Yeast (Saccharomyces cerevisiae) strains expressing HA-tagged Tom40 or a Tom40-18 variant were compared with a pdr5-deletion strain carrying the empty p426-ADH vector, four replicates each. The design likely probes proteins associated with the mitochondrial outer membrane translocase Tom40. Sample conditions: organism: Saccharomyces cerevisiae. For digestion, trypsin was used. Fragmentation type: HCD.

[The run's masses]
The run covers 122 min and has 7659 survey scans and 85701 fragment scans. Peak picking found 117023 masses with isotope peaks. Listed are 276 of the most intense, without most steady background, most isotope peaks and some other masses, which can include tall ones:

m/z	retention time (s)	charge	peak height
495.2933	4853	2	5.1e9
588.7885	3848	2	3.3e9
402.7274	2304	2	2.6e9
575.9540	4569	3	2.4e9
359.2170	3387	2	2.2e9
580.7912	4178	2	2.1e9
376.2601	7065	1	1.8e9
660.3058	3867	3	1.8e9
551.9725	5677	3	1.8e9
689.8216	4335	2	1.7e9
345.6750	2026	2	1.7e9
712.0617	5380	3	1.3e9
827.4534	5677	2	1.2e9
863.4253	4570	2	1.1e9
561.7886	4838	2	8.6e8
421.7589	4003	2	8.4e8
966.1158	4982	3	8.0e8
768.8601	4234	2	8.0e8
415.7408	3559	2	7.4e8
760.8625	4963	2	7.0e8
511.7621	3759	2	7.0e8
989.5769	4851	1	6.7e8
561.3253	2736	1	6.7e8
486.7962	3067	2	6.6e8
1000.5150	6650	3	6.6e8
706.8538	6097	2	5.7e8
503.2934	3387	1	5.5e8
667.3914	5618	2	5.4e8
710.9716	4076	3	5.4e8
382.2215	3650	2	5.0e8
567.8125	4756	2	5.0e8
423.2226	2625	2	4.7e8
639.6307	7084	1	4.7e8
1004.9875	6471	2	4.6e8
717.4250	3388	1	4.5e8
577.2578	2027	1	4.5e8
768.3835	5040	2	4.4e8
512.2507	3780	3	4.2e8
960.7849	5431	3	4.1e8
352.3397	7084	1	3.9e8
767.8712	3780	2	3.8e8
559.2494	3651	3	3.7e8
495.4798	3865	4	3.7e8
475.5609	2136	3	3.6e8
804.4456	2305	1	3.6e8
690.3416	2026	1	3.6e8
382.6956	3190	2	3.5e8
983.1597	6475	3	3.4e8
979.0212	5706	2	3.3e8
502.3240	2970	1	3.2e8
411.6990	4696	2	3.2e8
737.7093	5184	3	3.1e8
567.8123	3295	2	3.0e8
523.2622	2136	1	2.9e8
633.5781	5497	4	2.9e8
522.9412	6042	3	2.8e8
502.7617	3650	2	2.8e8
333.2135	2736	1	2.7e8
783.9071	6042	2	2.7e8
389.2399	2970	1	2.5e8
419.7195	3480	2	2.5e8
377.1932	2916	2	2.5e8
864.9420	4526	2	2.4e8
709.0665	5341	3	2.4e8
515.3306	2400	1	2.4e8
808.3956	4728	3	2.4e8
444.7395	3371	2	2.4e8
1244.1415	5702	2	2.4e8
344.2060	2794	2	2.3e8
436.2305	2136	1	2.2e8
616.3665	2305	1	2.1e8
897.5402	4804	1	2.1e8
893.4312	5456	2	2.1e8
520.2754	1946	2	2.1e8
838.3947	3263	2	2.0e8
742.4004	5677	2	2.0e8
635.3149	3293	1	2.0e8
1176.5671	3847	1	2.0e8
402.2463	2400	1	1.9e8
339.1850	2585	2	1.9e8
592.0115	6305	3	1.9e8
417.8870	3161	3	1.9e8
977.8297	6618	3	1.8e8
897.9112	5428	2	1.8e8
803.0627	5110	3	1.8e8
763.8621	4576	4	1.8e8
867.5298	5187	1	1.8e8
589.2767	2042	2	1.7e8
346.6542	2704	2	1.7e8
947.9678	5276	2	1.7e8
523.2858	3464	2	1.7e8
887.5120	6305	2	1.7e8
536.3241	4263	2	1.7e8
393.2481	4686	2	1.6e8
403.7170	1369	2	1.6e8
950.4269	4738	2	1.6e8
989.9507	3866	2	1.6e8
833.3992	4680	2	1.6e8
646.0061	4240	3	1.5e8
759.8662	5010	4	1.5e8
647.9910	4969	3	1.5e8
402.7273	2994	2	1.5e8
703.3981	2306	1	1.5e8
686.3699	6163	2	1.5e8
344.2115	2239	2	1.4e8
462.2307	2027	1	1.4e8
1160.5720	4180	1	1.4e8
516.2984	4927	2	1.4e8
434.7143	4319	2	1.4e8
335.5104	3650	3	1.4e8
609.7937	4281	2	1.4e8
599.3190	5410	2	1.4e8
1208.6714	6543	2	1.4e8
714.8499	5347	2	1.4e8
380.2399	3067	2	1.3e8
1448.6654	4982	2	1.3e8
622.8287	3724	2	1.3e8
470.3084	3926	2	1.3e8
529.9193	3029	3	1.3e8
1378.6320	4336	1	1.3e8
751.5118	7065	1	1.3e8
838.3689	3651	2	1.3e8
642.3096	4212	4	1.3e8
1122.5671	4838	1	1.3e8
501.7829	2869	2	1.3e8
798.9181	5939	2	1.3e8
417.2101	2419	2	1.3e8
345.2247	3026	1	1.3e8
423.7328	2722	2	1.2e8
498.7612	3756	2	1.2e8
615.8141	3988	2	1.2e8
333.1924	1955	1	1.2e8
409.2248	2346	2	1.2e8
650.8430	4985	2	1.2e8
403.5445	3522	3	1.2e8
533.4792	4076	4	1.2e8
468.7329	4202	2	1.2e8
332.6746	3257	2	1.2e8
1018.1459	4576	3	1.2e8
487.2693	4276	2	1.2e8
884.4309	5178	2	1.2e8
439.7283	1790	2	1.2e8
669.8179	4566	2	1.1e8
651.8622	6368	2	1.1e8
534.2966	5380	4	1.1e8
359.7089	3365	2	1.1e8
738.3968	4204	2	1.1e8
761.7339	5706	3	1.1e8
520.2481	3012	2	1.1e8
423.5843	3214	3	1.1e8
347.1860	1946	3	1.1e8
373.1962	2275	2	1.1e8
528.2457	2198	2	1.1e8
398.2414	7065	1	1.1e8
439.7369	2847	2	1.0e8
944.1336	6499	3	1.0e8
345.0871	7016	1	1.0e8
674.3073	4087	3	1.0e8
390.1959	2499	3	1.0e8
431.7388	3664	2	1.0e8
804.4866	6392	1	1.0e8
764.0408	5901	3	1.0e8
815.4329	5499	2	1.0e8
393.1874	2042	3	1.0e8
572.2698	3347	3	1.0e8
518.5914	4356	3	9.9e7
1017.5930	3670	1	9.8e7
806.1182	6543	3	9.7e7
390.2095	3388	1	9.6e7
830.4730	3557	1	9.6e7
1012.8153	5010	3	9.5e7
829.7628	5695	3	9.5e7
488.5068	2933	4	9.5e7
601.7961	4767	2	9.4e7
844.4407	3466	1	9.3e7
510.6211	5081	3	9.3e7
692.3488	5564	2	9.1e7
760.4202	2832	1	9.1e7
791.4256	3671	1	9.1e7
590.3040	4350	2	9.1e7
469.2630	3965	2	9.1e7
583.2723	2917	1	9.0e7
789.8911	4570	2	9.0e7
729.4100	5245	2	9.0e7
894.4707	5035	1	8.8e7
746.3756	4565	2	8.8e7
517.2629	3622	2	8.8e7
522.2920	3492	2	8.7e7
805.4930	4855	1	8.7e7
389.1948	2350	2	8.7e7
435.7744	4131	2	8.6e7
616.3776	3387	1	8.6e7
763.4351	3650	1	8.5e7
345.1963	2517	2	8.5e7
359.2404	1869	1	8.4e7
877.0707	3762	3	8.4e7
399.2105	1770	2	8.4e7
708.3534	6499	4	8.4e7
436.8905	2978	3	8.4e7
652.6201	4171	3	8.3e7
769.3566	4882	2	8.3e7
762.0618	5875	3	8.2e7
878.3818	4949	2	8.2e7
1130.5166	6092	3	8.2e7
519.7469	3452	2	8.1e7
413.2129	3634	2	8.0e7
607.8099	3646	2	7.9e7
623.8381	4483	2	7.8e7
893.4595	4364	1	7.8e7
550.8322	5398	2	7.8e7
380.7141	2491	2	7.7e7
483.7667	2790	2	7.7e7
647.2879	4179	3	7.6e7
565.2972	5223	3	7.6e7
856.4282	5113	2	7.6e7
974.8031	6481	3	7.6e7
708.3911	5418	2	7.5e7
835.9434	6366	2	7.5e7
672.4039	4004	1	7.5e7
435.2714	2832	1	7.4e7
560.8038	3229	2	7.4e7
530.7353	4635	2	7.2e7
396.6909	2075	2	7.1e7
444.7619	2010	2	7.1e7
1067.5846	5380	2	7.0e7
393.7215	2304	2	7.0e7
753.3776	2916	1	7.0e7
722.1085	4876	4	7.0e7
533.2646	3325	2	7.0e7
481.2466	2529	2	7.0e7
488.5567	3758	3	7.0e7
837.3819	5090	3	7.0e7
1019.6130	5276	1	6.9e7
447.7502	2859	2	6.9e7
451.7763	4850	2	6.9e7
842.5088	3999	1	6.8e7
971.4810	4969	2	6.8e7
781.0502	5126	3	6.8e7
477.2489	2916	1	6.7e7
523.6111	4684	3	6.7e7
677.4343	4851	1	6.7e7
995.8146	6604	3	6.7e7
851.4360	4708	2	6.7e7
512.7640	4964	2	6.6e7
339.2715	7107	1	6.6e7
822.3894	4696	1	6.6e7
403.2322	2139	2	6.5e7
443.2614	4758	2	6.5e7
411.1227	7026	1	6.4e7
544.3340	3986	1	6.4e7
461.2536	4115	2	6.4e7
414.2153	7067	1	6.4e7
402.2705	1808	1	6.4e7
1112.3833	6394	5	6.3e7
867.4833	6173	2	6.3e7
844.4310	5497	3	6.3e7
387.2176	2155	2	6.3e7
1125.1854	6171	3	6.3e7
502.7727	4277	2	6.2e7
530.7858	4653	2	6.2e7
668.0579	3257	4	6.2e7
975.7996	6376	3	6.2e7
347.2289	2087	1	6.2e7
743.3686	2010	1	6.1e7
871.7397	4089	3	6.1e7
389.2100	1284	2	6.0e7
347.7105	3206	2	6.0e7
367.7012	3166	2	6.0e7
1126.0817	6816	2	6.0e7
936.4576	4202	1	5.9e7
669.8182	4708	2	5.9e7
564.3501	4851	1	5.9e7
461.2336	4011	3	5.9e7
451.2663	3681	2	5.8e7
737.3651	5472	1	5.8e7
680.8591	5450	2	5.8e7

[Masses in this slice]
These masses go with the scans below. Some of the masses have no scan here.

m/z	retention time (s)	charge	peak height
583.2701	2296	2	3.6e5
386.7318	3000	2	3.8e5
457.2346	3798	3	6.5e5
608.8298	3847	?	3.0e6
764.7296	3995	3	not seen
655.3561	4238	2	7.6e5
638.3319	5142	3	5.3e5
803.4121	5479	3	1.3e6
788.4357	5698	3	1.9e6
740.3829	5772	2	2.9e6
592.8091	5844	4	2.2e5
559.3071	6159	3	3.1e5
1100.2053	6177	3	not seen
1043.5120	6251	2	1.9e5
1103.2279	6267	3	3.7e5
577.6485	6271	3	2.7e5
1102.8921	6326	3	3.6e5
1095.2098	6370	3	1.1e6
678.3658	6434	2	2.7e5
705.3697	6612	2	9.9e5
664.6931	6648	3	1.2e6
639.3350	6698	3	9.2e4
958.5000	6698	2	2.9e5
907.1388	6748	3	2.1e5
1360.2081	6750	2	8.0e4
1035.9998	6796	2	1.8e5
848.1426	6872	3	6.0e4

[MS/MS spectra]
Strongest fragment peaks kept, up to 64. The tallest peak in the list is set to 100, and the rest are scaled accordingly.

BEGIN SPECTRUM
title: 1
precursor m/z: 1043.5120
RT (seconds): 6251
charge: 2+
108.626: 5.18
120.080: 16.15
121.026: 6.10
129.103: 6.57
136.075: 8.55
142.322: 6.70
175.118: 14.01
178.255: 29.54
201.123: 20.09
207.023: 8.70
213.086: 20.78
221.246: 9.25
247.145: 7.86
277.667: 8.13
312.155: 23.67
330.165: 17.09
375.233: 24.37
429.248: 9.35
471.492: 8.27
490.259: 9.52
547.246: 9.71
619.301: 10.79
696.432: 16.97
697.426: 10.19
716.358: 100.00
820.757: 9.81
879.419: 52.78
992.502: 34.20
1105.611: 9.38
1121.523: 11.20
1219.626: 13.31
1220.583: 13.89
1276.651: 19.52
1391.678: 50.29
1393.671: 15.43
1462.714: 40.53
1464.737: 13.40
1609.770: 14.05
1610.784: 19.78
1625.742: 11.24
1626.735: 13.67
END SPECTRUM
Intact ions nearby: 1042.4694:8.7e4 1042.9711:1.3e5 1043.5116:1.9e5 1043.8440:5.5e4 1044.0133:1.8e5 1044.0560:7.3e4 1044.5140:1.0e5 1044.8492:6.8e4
Match: ETVFFAN(+0.98)GNILYPEDISR
Confidence in the match: confident
Marked peaks:
175.118 y(1)
375.233 y(3)
490.259 y(4)
619.301 y(5)
716.358 y(6)
879.419 y(7)
992.502 y(8)
1219.626 y(10)
1276.651 y(11)
1391.678 y(12)
1462.714 y(13)
1609.770 y(14)
330.165 b(3)
213.086 b(2)-18
312.155 b(3)-18
201.123 int TV
247.145 int VF
120.080 imm. F
136.075 imm. Y
1610.784 y(14) isotope

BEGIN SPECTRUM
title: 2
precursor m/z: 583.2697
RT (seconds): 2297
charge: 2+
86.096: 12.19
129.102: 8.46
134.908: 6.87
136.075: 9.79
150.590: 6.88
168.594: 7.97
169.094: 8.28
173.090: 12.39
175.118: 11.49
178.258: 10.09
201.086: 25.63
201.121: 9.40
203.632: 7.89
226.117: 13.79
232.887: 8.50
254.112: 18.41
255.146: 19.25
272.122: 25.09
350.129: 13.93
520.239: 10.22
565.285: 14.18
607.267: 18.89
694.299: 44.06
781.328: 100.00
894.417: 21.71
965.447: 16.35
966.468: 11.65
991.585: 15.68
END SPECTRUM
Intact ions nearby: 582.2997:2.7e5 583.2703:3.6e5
Match: EAALSSSGNDSK
Confidence in the match: confident
Marked peaks:
520.239 y(5)
607.267 y(6)
694.299 y(7)
781.328 y(8)
894.417 y(9)
965.447 y(10)
201.086 b(2)
272.122 b(3)
129.102 y(1)-18
254.112 b(3)-18
173.090 a(2)
201.121 int LS
86.096 imm. L/I

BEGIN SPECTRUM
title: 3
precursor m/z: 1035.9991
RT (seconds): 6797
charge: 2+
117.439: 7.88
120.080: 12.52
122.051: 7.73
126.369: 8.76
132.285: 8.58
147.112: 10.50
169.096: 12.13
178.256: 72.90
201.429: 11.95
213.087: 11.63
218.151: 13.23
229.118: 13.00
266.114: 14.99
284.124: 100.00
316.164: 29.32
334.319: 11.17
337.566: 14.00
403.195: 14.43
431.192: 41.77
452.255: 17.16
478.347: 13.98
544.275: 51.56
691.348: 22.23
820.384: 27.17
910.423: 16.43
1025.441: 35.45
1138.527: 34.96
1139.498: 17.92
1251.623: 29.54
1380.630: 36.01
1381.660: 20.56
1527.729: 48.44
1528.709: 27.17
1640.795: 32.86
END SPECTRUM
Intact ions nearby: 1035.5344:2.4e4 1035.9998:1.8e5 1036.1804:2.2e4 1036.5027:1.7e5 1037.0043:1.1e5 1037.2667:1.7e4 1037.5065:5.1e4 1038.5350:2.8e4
Match: DPAFLFEILDEEEASFAK
Confidence in the match: confident
Marked peaks:
147.112 y(1)
218.151 y(2)
452.255 y(4)
910.423 y(8)
1025.441 y(9)
1138.527 y(10)
1251.623 y(11)
1380.630 y(12)
1527.729 y(13)
1640.795 y(14)
213.087 b(2)
284.124 b(3)
431.192 b(4)
544.275 b(5)
691.348 b(6)
820.384 b(7)
266.114 b(3)-18
403.195 a(4)
169.096 int PA
229.118 int LD
316.164 int PAF
120.080 imm. F

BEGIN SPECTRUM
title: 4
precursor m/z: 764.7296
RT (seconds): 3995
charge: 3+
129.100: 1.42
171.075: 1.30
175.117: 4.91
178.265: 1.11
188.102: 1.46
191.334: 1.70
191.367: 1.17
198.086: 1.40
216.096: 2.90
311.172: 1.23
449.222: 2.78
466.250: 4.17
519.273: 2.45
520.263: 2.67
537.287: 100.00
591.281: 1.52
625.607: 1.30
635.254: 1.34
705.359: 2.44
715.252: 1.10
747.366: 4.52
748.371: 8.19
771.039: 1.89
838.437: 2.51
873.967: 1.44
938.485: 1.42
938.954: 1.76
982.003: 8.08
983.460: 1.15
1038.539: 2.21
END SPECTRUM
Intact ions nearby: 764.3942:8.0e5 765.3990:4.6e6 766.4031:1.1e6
Match: none found

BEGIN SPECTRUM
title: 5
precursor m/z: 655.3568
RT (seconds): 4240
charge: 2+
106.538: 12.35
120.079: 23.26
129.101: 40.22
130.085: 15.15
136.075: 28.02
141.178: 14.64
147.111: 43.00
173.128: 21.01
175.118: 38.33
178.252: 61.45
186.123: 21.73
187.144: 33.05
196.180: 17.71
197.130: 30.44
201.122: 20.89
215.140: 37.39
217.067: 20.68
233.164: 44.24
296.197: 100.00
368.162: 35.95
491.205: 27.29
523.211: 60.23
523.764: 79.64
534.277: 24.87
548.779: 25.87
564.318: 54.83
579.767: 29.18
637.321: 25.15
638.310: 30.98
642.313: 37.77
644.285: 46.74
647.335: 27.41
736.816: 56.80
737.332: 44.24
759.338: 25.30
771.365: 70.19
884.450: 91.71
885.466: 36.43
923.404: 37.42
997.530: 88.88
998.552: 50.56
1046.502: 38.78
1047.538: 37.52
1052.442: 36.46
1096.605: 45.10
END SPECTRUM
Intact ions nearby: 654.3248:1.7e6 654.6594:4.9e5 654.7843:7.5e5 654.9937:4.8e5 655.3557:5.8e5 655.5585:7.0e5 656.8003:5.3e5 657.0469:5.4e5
Match: unassigned

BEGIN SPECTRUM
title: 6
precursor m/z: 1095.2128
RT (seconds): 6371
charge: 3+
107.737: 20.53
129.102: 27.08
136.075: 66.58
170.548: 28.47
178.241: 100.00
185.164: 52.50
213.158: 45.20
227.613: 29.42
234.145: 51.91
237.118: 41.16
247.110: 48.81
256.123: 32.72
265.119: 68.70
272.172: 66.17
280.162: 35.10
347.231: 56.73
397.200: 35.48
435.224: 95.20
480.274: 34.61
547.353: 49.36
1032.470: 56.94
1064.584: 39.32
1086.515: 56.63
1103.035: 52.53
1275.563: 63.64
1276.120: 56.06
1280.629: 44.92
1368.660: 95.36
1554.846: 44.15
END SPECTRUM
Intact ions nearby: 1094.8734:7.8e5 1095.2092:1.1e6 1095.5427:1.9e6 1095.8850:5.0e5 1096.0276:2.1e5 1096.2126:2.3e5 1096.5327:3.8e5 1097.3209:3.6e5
Match: YTIGLGQTNMSFVN(+0.98)DREDIYSMSLTVLSK
Confidence in the match: likely
Runners-up: YTIGLGQTN(+0.98)MSFVNDREDIYSMSLTVLSK - unlikely; YTIGLGQTNMSFVNDREDIYSMSLTVLSK picked at isotope +1 - unlikely
A deamidated peptide is hard to tell from a heavier isotope of the unmodified one.
Marked peaks, taking the likeliest candidate:
234.145 y(2)
347.231 y(3)
547.353 y(5)
1103.035 y(19)(2+)
1276.120 y(22)(2+)
1368.660 y(24)(2+)
265.119 b(2)
435.224 b(4)
129.102 y(1)-18
247.110 b(2)-18
136.075 imm. Y

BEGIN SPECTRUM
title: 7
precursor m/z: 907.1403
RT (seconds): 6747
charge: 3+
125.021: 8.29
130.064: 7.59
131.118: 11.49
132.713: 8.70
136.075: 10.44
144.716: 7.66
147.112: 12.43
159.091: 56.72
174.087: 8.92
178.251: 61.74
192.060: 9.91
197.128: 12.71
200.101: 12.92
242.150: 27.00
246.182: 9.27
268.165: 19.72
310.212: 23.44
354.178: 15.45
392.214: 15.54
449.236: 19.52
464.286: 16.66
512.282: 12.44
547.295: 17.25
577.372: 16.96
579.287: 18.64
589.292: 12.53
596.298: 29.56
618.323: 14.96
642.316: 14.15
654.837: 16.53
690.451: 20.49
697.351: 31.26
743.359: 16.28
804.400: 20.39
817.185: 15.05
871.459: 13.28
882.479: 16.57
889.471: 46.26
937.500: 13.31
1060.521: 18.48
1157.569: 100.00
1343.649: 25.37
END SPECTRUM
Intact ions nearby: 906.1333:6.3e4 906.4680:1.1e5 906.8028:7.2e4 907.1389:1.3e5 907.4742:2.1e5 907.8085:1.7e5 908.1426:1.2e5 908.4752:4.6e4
Match: LQPGLPVIISDGWWPQQWADWVK
Confidence in the match: probable
Marked peaks:
147.112 y(1)
246.182 y(2)
547.295 y(4)
618.323 y(5)
804.400 y(6)
1060.521 y(8)
1157.569 y(9)
579.287 y(9)(2+)
1343.649 y(10)
242.150 b(2)
268.165 int PGL
310.212 int LPV
354.178 int PQQ
464.286 int PGLPV
577.372 int PGLPVI
159.091 imm. W

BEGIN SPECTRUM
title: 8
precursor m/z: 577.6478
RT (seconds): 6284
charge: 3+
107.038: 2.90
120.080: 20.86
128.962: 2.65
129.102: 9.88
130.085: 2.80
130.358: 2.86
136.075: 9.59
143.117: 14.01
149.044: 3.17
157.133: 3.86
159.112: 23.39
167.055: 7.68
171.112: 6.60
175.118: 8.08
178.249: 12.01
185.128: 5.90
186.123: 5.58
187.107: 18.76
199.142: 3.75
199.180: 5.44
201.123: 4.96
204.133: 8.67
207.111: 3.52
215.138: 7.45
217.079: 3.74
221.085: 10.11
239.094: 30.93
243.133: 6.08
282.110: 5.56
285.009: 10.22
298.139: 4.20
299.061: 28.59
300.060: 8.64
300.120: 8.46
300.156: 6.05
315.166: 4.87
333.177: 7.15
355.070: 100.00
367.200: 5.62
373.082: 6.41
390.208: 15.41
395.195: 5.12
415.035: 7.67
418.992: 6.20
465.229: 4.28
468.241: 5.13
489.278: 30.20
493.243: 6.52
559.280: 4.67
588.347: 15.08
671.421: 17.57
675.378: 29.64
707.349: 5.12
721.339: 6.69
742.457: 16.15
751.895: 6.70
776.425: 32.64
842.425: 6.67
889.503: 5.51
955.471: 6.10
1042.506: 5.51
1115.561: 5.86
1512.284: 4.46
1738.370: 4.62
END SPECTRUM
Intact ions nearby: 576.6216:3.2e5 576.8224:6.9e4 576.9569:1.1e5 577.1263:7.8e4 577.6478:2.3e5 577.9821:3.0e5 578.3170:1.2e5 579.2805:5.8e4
Match: SVLEGIDQLTSVVSQR
Confidence in the match: confident
Marked peaks:
175.118 y(1)
390.208 y(3)
489.278 y(4)
588.347 y(5)
675.378 y(6)
776.425 y(7)
889.503 y(8)
187.107 b(2)
842.425 b(8)
1115.561 y(10)-17
468.241 b(5)-18
159.112 a(2)
300.156 int LEG
315.166 int VSQ

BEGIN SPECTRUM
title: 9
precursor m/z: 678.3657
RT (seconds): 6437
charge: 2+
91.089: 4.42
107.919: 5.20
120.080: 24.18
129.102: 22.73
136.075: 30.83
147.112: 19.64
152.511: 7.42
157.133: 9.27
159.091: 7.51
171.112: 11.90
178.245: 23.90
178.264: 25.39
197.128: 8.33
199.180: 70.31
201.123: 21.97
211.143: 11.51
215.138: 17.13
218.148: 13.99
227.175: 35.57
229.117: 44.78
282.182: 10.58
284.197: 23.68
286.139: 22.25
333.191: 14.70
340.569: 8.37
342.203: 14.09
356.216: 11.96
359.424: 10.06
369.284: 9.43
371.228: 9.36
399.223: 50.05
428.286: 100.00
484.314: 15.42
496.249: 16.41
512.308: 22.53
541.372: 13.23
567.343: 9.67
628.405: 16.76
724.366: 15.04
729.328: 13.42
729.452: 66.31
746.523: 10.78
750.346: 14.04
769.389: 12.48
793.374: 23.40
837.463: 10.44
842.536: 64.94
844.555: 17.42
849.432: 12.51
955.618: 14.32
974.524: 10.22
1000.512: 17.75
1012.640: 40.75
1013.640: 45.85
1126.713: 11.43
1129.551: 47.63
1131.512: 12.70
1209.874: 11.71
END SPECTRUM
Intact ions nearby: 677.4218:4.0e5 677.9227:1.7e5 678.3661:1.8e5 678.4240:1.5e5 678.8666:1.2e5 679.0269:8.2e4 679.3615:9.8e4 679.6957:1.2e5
Match: LLEYLDLYWK
Confidence in the match: confident
Marked peaks:
147.112 y(1)
333.191 y(2)
496.249 y(3)
724.366 y(5)
1000.512 y(7)
1129.551 y(8)
227.175 b(2)
356.216 b(3)
129.102 y(1)-18
199.180 a(2)
136.075 imm. Y
159.091 imm. W
Looks chimeric with: LDIGLLTSLPLAK/2 at m/z 677.42, with y(2) 218.148, b(2) 229.117, b(3) 342.203, b(4) 399.223, y(4) 428.286, b(5) 512.308, y(5) 541.372, y(6) 628.405, y(7) 729.452, y(8) 842.536, y(9) 955.618, y(10) 1012.640

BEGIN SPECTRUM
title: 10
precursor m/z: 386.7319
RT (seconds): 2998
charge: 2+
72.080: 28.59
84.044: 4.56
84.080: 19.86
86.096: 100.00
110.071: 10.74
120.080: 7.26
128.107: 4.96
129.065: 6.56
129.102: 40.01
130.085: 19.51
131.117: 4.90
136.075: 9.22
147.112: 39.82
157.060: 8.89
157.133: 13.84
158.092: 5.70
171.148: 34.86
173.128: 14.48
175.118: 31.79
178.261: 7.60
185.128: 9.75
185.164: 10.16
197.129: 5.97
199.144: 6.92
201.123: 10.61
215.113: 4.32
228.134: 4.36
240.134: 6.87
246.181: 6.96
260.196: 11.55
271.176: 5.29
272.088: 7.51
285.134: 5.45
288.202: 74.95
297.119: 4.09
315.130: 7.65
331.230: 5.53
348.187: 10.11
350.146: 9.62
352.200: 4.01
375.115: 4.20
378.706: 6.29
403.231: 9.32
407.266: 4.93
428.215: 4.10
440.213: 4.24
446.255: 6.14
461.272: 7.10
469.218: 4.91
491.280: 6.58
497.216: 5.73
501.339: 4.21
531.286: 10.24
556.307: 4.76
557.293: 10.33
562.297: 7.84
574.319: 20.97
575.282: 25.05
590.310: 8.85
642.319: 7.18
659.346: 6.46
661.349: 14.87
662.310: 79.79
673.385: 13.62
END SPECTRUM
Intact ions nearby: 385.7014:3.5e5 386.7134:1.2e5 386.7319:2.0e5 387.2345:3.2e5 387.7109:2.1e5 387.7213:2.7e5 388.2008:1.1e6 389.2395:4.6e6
Match: VVQDALK
Confidence in the match: probable
Marked peaks:
147.112 y(1)
260.196 y(2)
331.230 y(3)
446.255 y(4)
574.319 y(5)
673.385 y(6)
199.144 b(2)
129.102 y(1)-18
130.085 y(1)-17
556.307 y(5)-18
557.293 y(5)-17
171.148 a(2)
315.130 int QDA
428.215 int QDAL
72.080 imm. V
84.044 imm. Q-17
84.080 imm. K-17
86.096 imm. L/I

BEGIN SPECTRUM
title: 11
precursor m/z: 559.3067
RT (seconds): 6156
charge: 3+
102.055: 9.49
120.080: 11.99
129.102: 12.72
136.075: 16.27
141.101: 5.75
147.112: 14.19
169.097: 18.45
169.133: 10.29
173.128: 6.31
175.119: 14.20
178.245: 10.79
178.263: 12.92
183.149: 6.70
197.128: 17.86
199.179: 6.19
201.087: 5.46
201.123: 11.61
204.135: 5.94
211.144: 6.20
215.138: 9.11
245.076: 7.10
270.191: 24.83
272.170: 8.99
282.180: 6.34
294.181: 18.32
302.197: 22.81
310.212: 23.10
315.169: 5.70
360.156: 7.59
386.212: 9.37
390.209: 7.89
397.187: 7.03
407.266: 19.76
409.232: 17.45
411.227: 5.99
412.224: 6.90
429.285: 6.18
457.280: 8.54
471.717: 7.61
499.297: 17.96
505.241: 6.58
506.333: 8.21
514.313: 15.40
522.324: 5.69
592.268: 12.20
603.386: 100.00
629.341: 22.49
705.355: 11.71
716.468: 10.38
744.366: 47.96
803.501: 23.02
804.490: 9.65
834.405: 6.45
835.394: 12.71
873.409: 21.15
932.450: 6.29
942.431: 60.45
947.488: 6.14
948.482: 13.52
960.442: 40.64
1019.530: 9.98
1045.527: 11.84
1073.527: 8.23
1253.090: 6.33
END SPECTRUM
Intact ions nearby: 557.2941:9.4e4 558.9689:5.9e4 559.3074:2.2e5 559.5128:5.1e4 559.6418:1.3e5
Match: RLPFDDESIPVLFK
Confidence in the match: confident
Marked peaks:
147.112 y(1)
294.181 y(2)
407.266 y(3)
204.135 y(3)(2+)
506.333 y(4)
603.386 y(5)
302.197 y(5)(2+)
716.468 y(6)
803.501 y(7)
270.191 b(2)
514.313 b(4)
629.341 b(5)
744.366 b(6)
873.409 b(7)
960.442 b(8)
1073.527 b(9)
129.102 y(1)-18
175.119 b(3)-18(2+)
942.431 b(8)-18
471.717 b(8)-18(2+)
932.450 a(8)
1045.527 a(9)
169.133 int PV-28
173.128 int SI-28
183.149 int LP-28
197.128 int PV
201.123 int SI
211.144 int LP
245.076 int DE
310.212 int IPV
360.156 int PFD
457.280 int PVLF
102.055 imm. E
120.080 imm. F

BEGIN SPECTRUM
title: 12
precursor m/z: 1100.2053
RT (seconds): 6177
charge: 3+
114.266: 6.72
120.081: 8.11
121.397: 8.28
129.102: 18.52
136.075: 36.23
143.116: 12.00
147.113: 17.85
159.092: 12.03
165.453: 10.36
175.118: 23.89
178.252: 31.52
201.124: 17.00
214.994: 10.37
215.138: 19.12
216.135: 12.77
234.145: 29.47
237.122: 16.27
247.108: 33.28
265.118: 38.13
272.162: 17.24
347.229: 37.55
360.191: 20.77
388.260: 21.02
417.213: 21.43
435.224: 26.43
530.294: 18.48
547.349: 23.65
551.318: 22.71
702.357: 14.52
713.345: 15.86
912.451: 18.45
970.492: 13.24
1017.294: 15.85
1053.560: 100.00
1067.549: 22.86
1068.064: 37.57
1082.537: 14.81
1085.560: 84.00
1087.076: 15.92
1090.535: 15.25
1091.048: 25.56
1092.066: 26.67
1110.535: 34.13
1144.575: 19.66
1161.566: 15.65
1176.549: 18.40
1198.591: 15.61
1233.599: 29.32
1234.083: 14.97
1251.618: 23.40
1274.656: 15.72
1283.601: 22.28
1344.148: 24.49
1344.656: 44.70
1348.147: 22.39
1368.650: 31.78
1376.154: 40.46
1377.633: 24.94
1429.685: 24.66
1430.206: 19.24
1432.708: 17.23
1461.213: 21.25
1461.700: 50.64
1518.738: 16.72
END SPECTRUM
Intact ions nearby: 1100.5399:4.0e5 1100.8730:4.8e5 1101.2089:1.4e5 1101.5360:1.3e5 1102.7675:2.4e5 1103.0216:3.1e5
Match: YTIGLGQTNMSFVNDREDIYSM(+15.99)SLTVLSK
Confidence in the match: probable
Marked peaks:
147.113 y(1)
234.145 y(2)
347.229 y(3)
547.349 y(5)
1144.575 y(10)
1110.535 y(19)(2+)
1283.601 y(22)(2+)
1376.154 y(24)(2+)
1432.708 y(25)(2+)
1461.213 y(26)(2+)
265.118 b(2)
435.224 b(4)
129.102 y(1)-18
216.135 y(2)-18
215.138 y(4)-17(2+)
1251.618 y(22)-64(2+)
1344.148 y(24)-64(2+)
247.108 b(2)-18
360.191 b(3)-18
417.213 b(4)-18
530.294 b(5)-18
237.122 a(2)
272.162 int TIG
120.081 imm. F
136.075 imm. Y
1344.656 y(24)-64(2+) isotope

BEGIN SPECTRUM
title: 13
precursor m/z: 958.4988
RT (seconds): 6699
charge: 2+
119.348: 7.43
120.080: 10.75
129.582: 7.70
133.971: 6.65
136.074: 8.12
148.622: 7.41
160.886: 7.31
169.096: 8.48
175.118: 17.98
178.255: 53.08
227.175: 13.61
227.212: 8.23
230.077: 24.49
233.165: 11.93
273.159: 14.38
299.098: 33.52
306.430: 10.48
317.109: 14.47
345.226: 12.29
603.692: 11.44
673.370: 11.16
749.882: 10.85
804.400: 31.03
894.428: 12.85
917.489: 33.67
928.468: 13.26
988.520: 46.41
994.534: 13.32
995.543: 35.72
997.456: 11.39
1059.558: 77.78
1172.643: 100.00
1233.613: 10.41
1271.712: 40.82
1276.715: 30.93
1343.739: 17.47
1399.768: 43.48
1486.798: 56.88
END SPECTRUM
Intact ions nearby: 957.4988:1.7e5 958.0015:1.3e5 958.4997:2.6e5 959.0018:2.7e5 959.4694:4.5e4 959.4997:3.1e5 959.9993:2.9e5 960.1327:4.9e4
Match: NDSLSGAVIAAIMQEAGLR
Confidence in the match: confident
Marked peaks:
175.118 y(1)
345.226 y(3)
804.400 y(7)
917.489 y(8)
988.520 y(9)
1059.558 y(10)
1172.643 y(11)
1271.712 y(12)
1399.768 y(14)
1486.798 y(15)
230.077 b(2)
317.109 b(3)
928.468 b(10)
299.098 b(3)-18

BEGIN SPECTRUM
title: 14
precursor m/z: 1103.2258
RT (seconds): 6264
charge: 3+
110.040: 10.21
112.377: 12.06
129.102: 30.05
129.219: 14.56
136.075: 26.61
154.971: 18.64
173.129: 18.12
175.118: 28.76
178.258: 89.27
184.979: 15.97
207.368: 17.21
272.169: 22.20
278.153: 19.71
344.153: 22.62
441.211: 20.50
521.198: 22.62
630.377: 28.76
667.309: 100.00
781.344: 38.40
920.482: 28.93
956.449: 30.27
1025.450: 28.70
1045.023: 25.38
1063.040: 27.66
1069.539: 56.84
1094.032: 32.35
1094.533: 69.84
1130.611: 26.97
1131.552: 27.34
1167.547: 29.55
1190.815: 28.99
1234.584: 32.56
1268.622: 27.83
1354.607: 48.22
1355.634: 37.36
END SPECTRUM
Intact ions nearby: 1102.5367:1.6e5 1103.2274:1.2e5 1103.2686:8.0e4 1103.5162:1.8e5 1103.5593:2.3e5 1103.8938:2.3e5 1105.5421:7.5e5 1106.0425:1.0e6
Match: LPATEM(+15.99)SPLIQLSVGSQAISTGSGALNPEYMK picked at isotope +1
Confidence in the match: possible
Marked peaks:
278.153 y(2)
441.211 y(3)
667.309 y(5)
781.344 y(6)
1354.607 y(13)
956.449 b(9)
1069.539 b(10)
129.102 y(1)-18
1167.547 y(23)-17(2+)
344.153 int GSQA
521.198 int PEYM
136.075 imm. Y

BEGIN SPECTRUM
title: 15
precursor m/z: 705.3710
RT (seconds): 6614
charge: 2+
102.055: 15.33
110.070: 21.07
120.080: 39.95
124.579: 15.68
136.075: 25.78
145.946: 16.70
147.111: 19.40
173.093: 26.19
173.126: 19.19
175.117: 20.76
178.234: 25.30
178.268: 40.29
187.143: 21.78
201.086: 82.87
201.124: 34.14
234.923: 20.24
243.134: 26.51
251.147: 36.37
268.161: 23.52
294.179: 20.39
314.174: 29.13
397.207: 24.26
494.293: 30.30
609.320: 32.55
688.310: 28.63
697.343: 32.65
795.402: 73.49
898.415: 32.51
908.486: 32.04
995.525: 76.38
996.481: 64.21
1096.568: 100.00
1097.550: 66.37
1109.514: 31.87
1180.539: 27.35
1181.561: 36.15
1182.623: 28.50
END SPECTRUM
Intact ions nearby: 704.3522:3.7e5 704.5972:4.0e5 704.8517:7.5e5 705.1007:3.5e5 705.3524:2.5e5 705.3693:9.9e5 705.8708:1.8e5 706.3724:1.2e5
Match: EAITSLWDSIFK
Confidence in the match: confident
Marked peaks:
147.111 y(1)
294.179 y(2)
494.293 y(4)
609.320 y(5)
795.402 y(6)
908.486 y(7)
995.525 y(8)
1096.568 y(9)
201.086 b(2)
314.174 b(3)
397.207 b(4)-18
898.415 b(8)-18
102.055 a(1)
173.093 a(2)
201.124 int SL
120.080 imm. F

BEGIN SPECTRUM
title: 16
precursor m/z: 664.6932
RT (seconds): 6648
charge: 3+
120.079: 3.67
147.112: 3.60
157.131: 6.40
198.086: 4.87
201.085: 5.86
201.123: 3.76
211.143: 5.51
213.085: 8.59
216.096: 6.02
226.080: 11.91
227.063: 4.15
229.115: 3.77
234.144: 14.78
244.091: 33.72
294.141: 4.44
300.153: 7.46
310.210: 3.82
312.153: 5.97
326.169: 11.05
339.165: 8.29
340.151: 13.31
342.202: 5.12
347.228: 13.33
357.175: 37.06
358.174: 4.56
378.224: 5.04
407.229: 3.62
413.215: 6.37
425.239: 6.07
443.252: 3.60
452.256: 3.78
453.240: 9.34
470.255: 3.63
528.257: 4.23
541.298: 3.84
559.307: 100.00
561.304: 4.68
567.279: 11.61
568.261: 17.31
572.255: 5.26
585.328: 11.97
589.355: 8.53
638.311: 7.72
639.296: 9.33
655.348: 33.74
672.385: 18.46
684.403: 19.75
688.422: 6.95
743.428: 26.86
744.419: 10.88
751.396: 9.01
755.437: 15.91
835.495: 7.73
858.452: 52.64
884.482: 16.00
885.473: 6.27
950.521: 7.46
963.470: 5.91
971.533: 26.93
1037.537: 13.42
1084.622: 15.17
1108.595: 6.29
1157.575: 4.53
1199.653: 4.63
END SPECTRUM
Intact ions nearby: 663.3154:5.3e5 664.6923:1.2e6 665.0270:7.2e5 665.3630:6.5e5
Match: RVESIVAEASDFVTEVLK
Confidence in the match: confident
Marked peaks:
147.112 y(1)
589.355 y(5)
688.422 y(6)
835.495 y(7)
950.521 y(8)
1037.537 y(9)
1108.595 y(10)
585.328 b(5)
684.403 b(6)
755.437 b(7)
378.224 b(7)(2+)
884.482 b(8)
1157.575 b(11)
120.079 b(2)-17(2+)

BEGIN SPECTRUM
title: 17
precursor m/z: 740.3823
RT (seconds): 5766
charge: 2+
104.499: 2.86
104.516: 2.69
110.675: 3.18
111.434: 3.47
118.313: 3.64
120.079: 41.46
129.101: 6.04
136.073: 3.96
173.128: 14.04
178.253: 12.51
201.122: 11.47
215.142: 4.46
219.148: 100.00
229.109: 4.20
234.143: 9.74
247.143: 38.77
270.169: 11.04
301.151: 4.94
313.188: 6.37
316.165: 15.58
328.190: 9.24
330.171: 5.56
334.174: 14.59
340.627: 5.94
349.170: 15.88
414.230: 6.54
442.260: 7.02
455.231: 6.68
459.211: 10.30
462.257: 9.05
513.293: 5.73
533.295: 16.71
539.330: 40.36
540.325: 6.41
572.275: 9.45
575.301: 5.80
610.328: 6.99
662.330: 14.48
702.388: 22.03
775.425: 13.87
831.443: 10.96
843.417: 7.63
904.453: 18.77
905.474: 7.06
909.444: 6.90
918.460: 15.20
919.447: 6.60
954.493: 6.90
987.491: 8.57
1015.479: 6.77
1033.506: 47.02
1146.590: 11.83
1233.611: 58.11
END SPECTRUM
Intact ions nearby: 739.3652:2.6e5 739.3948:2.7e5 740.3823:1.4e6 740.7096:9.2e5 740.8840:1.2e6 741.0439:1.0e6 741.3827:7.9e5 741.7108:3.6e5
Match: FVSIEEIEAIDSK
Confidence in the match: confident
Marked peaks:
234.143 y(2)
349.170 y(3)
462.257 y(4)
533.295 y(5)
662.330 y(6)
775.425 y(7)
904.453 y(8)
1033.506 y(9)
1146.590 y(10)
1233.611 y(11)
247.143 b(2)
334.174 b(3)
129.101 y(1)-18
1015.479 y(9)-18
316.165 b(3)-18
219.148 a(2)
173.128 int SI-28
201.122 int SI
120.079 imm. F

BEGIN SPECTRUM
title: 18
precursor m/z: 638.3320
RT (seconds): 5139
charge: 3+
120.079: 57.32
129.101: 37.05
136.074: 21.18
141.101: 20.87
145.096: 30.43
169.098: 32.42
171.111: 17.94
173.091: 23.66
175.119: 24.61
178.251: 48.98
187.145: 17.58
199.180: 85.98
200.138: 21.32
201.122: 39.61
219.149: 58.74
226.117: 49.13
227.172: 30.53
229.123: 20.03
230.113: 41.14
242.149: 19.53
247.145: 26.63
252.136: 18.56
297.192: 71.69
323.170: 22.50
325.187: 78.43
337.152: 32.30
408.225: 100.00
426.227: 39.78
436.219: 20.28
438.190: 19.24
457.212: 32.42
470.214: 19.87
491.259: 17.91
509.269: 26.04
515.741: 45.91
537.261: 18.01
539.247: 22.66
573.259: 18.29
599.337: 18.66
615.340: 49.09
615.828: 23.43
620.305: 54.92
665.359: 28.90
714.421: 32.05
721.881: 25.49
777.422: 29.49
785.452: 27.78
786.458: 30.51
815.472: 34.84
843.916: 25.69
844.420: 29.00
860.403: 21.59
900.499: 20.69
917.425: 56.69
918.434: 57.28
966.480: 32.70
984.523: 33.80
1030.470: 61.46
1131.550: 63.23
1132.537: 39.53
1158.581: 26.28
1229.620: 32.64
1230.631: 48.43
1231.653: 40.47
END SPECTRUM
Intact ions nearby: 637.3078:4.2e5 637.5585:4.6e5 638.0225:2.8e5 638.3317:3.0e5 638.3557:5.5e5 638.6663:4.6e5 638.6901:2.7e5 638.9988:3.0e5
Match: IINDNLVTIGSSLDHC[+71.0371]K
Confidence in the match: probable
Marked peaks:
573.259 y(4)
860.403 y(7)
917.425 y(8)
1131.550 y(10)
1230.631 y(11)
615.828 y(11)(2+)
843.916 y(15)(2+)
227.172 b(2)
665.359 b(6)-18
199.180 a(2)
844.420 y(15)(2+) isotope
918.434 y(8) isotope

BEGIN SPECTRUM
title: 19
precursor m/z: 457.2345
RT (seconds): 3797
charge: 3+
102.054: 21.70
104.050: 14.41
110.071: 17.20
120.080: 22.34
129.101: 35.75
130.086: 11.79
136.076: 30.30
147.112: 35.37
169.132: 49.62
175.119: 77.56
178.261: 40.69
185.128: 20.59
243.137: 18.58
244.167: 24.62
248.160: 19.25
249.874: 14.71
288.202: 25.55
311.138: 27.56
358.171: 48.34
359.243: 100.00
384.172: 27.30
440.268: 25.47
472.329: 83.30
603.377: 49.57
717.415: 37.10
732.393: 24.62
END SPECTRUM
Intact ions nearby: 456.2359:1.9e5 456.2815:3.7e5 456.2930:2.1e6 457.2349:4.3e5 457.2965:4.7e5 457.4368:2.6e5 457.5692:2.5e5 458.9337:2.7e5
Match: KNHEEEMLALR
Confidence in the match: confident
Marked peaks:
175.119 y(1)
288.202 y(2)
359.243 y(3)
472.329 y(4)
603.377 y(5)
732.393 y(6)
384.172 b(6)(2+)
311.138 b(5)-17(2+)
185.128 int LA
104.050 imm. M
110.071 imm. H

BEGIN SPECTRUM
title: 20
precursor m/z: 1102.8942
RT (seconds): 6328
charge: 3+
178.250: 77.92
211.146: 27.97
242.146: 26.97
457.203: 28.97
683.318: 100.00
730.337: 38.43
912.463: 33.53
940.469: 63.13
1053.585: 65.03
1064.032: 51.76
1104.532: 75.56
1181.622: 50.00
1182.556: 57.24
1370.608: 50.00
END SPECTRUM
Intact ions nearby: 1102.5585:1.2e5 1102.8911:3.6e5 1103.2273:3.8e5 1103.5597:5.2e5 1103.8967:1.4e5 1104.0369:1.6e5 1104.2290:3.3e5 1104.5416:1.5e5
Match: LPATEMSPLIQLSVGSQAISTGSGALNPEYM(+15.99)K
Confidence in the match: probable
Marked peaks:
457.203 y(3)
683.318 y(5)
1182.556 y(11)
1370.608 y(13)
211.146 b(2)
730.337 b(7)
940.469 b(9)
1053.585 b(10)
1181.622 b(11)

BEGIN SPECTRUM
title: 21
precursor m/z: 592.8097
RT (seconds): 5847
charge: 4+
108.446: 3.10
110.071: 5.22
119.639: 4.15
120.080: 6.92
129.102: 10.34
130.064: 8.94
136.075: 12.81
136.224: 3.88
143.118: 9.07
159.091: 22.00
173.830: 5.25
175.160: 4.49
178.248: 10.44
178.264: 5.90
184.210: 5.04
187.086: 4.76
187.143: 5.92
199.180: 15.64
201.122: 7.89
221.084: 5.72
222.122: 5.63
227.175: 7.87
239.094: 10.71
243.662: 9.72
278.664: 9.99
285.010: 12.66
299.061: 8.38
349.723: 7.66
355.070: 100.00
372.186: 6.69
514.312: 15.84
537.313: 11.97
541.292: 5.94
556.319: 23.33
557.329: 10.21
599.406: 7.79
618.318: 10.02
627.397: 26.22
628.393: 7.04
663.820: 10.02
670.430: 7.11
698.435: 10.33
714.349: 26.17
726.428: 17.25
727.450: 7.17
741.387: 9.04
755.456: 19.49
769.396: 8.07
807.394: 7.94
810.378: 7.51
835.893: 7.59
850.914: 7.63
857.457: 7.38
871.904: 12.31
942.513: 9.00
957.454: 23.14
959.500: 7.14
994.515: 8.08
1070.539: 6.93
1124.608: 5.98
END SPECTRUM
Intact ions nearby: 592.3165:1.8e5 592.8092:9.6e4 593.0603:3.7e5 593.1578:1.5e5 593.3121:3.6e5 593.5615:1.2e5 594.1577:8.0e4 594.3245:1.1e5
Match: IRPFLAGWTNMSHMGLPQGVR
Confidence in the match: confident
Marked peaks:
556.319 y(5)
278.664 y(5)(2+)
726.428 y(7)
857.457 y(8)
994.515 y(9)
541.292 y(10)(2+)
663.820 y(12)(2+)
714.349 y(13)(2+)
807.394 y(14)(2+)
835.893 y(15)(2+)
514.312 b(4)
627.397 b(5)
698.435 b(6)
349.723 b(6)(2+)
755.456 b(7)
599.406 a(5)
110.071 imm. H
120.080 imm. F
159.091 imm. W

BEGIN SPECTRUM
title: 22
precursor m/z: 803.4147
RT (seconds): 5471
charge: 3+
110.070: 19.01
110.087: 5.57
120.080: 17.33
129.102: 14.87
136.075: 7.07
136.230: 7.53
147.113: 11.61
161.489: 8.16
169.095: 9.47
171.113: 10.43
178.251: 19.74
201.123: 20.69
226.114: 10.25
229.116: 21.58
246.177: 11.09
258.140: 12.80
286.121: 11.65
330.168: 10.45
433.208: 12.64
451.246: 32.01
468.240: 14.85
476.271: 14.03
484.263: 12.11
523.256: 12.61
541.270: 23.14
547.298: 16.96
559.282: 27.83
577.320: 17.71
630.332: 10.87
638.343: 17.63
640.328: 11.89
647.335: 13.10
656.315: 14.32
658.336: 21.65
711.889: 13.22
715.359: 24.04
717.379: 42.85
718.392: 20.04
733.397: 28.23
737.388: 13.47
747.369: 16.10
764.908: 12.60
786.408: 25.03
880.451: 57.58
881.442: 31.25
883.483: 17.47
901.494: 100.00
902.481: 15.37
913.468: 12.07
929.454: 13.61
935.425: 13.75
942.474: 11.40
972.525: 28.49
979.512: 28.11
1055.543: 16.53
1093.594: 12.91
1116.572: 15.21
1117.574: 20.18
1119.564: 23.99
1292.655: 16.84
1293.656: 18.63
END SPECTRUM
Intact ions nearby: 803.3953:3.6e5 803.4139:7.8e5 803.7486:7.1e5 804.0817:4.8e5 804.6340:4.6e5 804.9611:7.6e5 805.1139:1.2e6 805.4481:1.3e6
Match: GLETGKDSFPIFHVYPSSSLAR
Confidence in the match: probable
Marked peaks:
717.379 y(7)
880.451 y(8)
979.512 y(9)
1116.572 y(10)
737.388 y(13)(2+)
1119.564 y(20)(2+)
171.113 b(2)
1292.655 b(12)
715.359 b(13)(2+)
764.908 b(14)(2+)
1117.574 b(21)(2+)
929.454 b(17)-18(2+)
110.070 imm. H
120.080 imm. F
136.075 imm. Y
1293.656 b(12) isotope

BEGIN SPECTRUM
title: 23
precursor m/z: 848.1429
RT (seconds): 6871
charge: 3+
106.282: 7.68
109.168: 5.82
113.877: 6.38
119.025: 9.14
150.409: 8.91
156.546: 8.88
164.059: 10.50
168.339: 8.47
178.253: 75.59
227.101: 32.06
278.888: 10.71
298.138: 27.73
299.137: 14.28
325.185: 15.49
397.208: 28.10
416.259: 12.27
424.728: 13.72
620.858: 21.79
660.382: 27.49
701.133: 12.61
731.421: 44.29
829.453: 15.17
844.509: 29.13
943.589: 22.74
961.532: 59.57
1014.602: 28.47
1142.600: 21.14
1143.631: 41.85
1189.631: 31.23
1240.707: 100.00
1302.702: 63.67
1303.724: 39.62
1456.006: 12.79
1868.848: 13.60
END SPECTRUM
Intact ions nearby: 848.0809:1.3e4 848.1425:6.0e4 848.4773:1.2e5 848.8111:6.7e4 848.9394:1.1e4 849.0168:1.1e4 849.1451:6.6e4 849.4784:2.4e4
Match: KGDTVAIYLPMIPEAVIAMLAVAR
Confidence in the match: probable
Marked peaks:
416.259 y(4)
660.382 y(6)
731.421 y(7)
844.509 y(8)
943.589 y(9)
1014.602 y(10)
1240.707 y(12)
620.858 y(12)(2+)
424.728 b(8)(2+)
961.532 b(9)
1189.631 b(11)
1302.702 b(12)
227.101 int PE
298.138 int PEA
397.208 int PEAV

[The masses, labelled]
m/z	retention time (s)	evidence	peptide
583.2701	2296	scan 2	EAALSSSGNDSK
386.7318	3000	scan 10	VVQDALK
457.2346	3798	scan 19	KNHEEEMLALR
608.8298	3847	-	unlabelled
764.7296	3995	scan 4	unlabelled
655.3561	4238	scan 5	unlabelled
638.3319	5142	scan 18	IINDNLVTIGSSLDHC[+71.0371]K
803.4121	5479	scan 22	GLETGKDSFPIFHVYPSSSLAR
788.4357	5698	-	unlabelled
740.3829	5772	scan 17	FVSIEEIEAIDSK
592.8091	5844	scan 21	IRPFLAGWTNMSHMGLPQGVR
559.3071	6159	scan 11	RLPFDDESIPVLFK
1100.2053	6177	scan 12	YTIGLGQTNMSFVNDREDIYSM(+15.99)SLTVLSK
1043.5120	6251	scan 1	ETVFFAN(+0.98)GNILYPEDISR
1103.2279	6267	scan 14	LPATEM(+15.99)SPLIQLSVGSQAISTGSGALNPEYMK picked at isotope +1 (uncertain)
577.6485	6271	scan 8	SVLEGIDQLTSVVSQR
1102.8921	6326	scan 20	LPATEMSPLIQLSVGSQAISTGSGALNPEYM(+15.99)K
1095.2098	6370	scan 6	YTIGLGQTNMSFVN(+0.98)DREDIYSMSLTVLSK (uncertain)
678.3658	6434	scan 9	LLEYLDLYWK
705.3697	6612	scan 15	EAITSLWDSIFK
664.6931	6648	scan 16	RVESIVAEASDFVTEVLK
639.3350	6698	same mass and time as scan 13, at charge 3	NDSLSGAVIAAIMQEAGLR
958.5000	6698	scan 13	NDSLSGAVIAAIMQEAGLR
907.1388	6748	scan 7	LQPGLPVIISDGWWPQQWADWVK
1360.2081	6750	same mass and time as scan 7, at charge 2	LQPGLPVIISDGWWPQQWADWVK
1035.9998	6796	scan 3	DPAFLFEILDEEEASFAK
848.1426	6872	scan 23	KGDTVAIYLPMIPEAVIAMLAVAR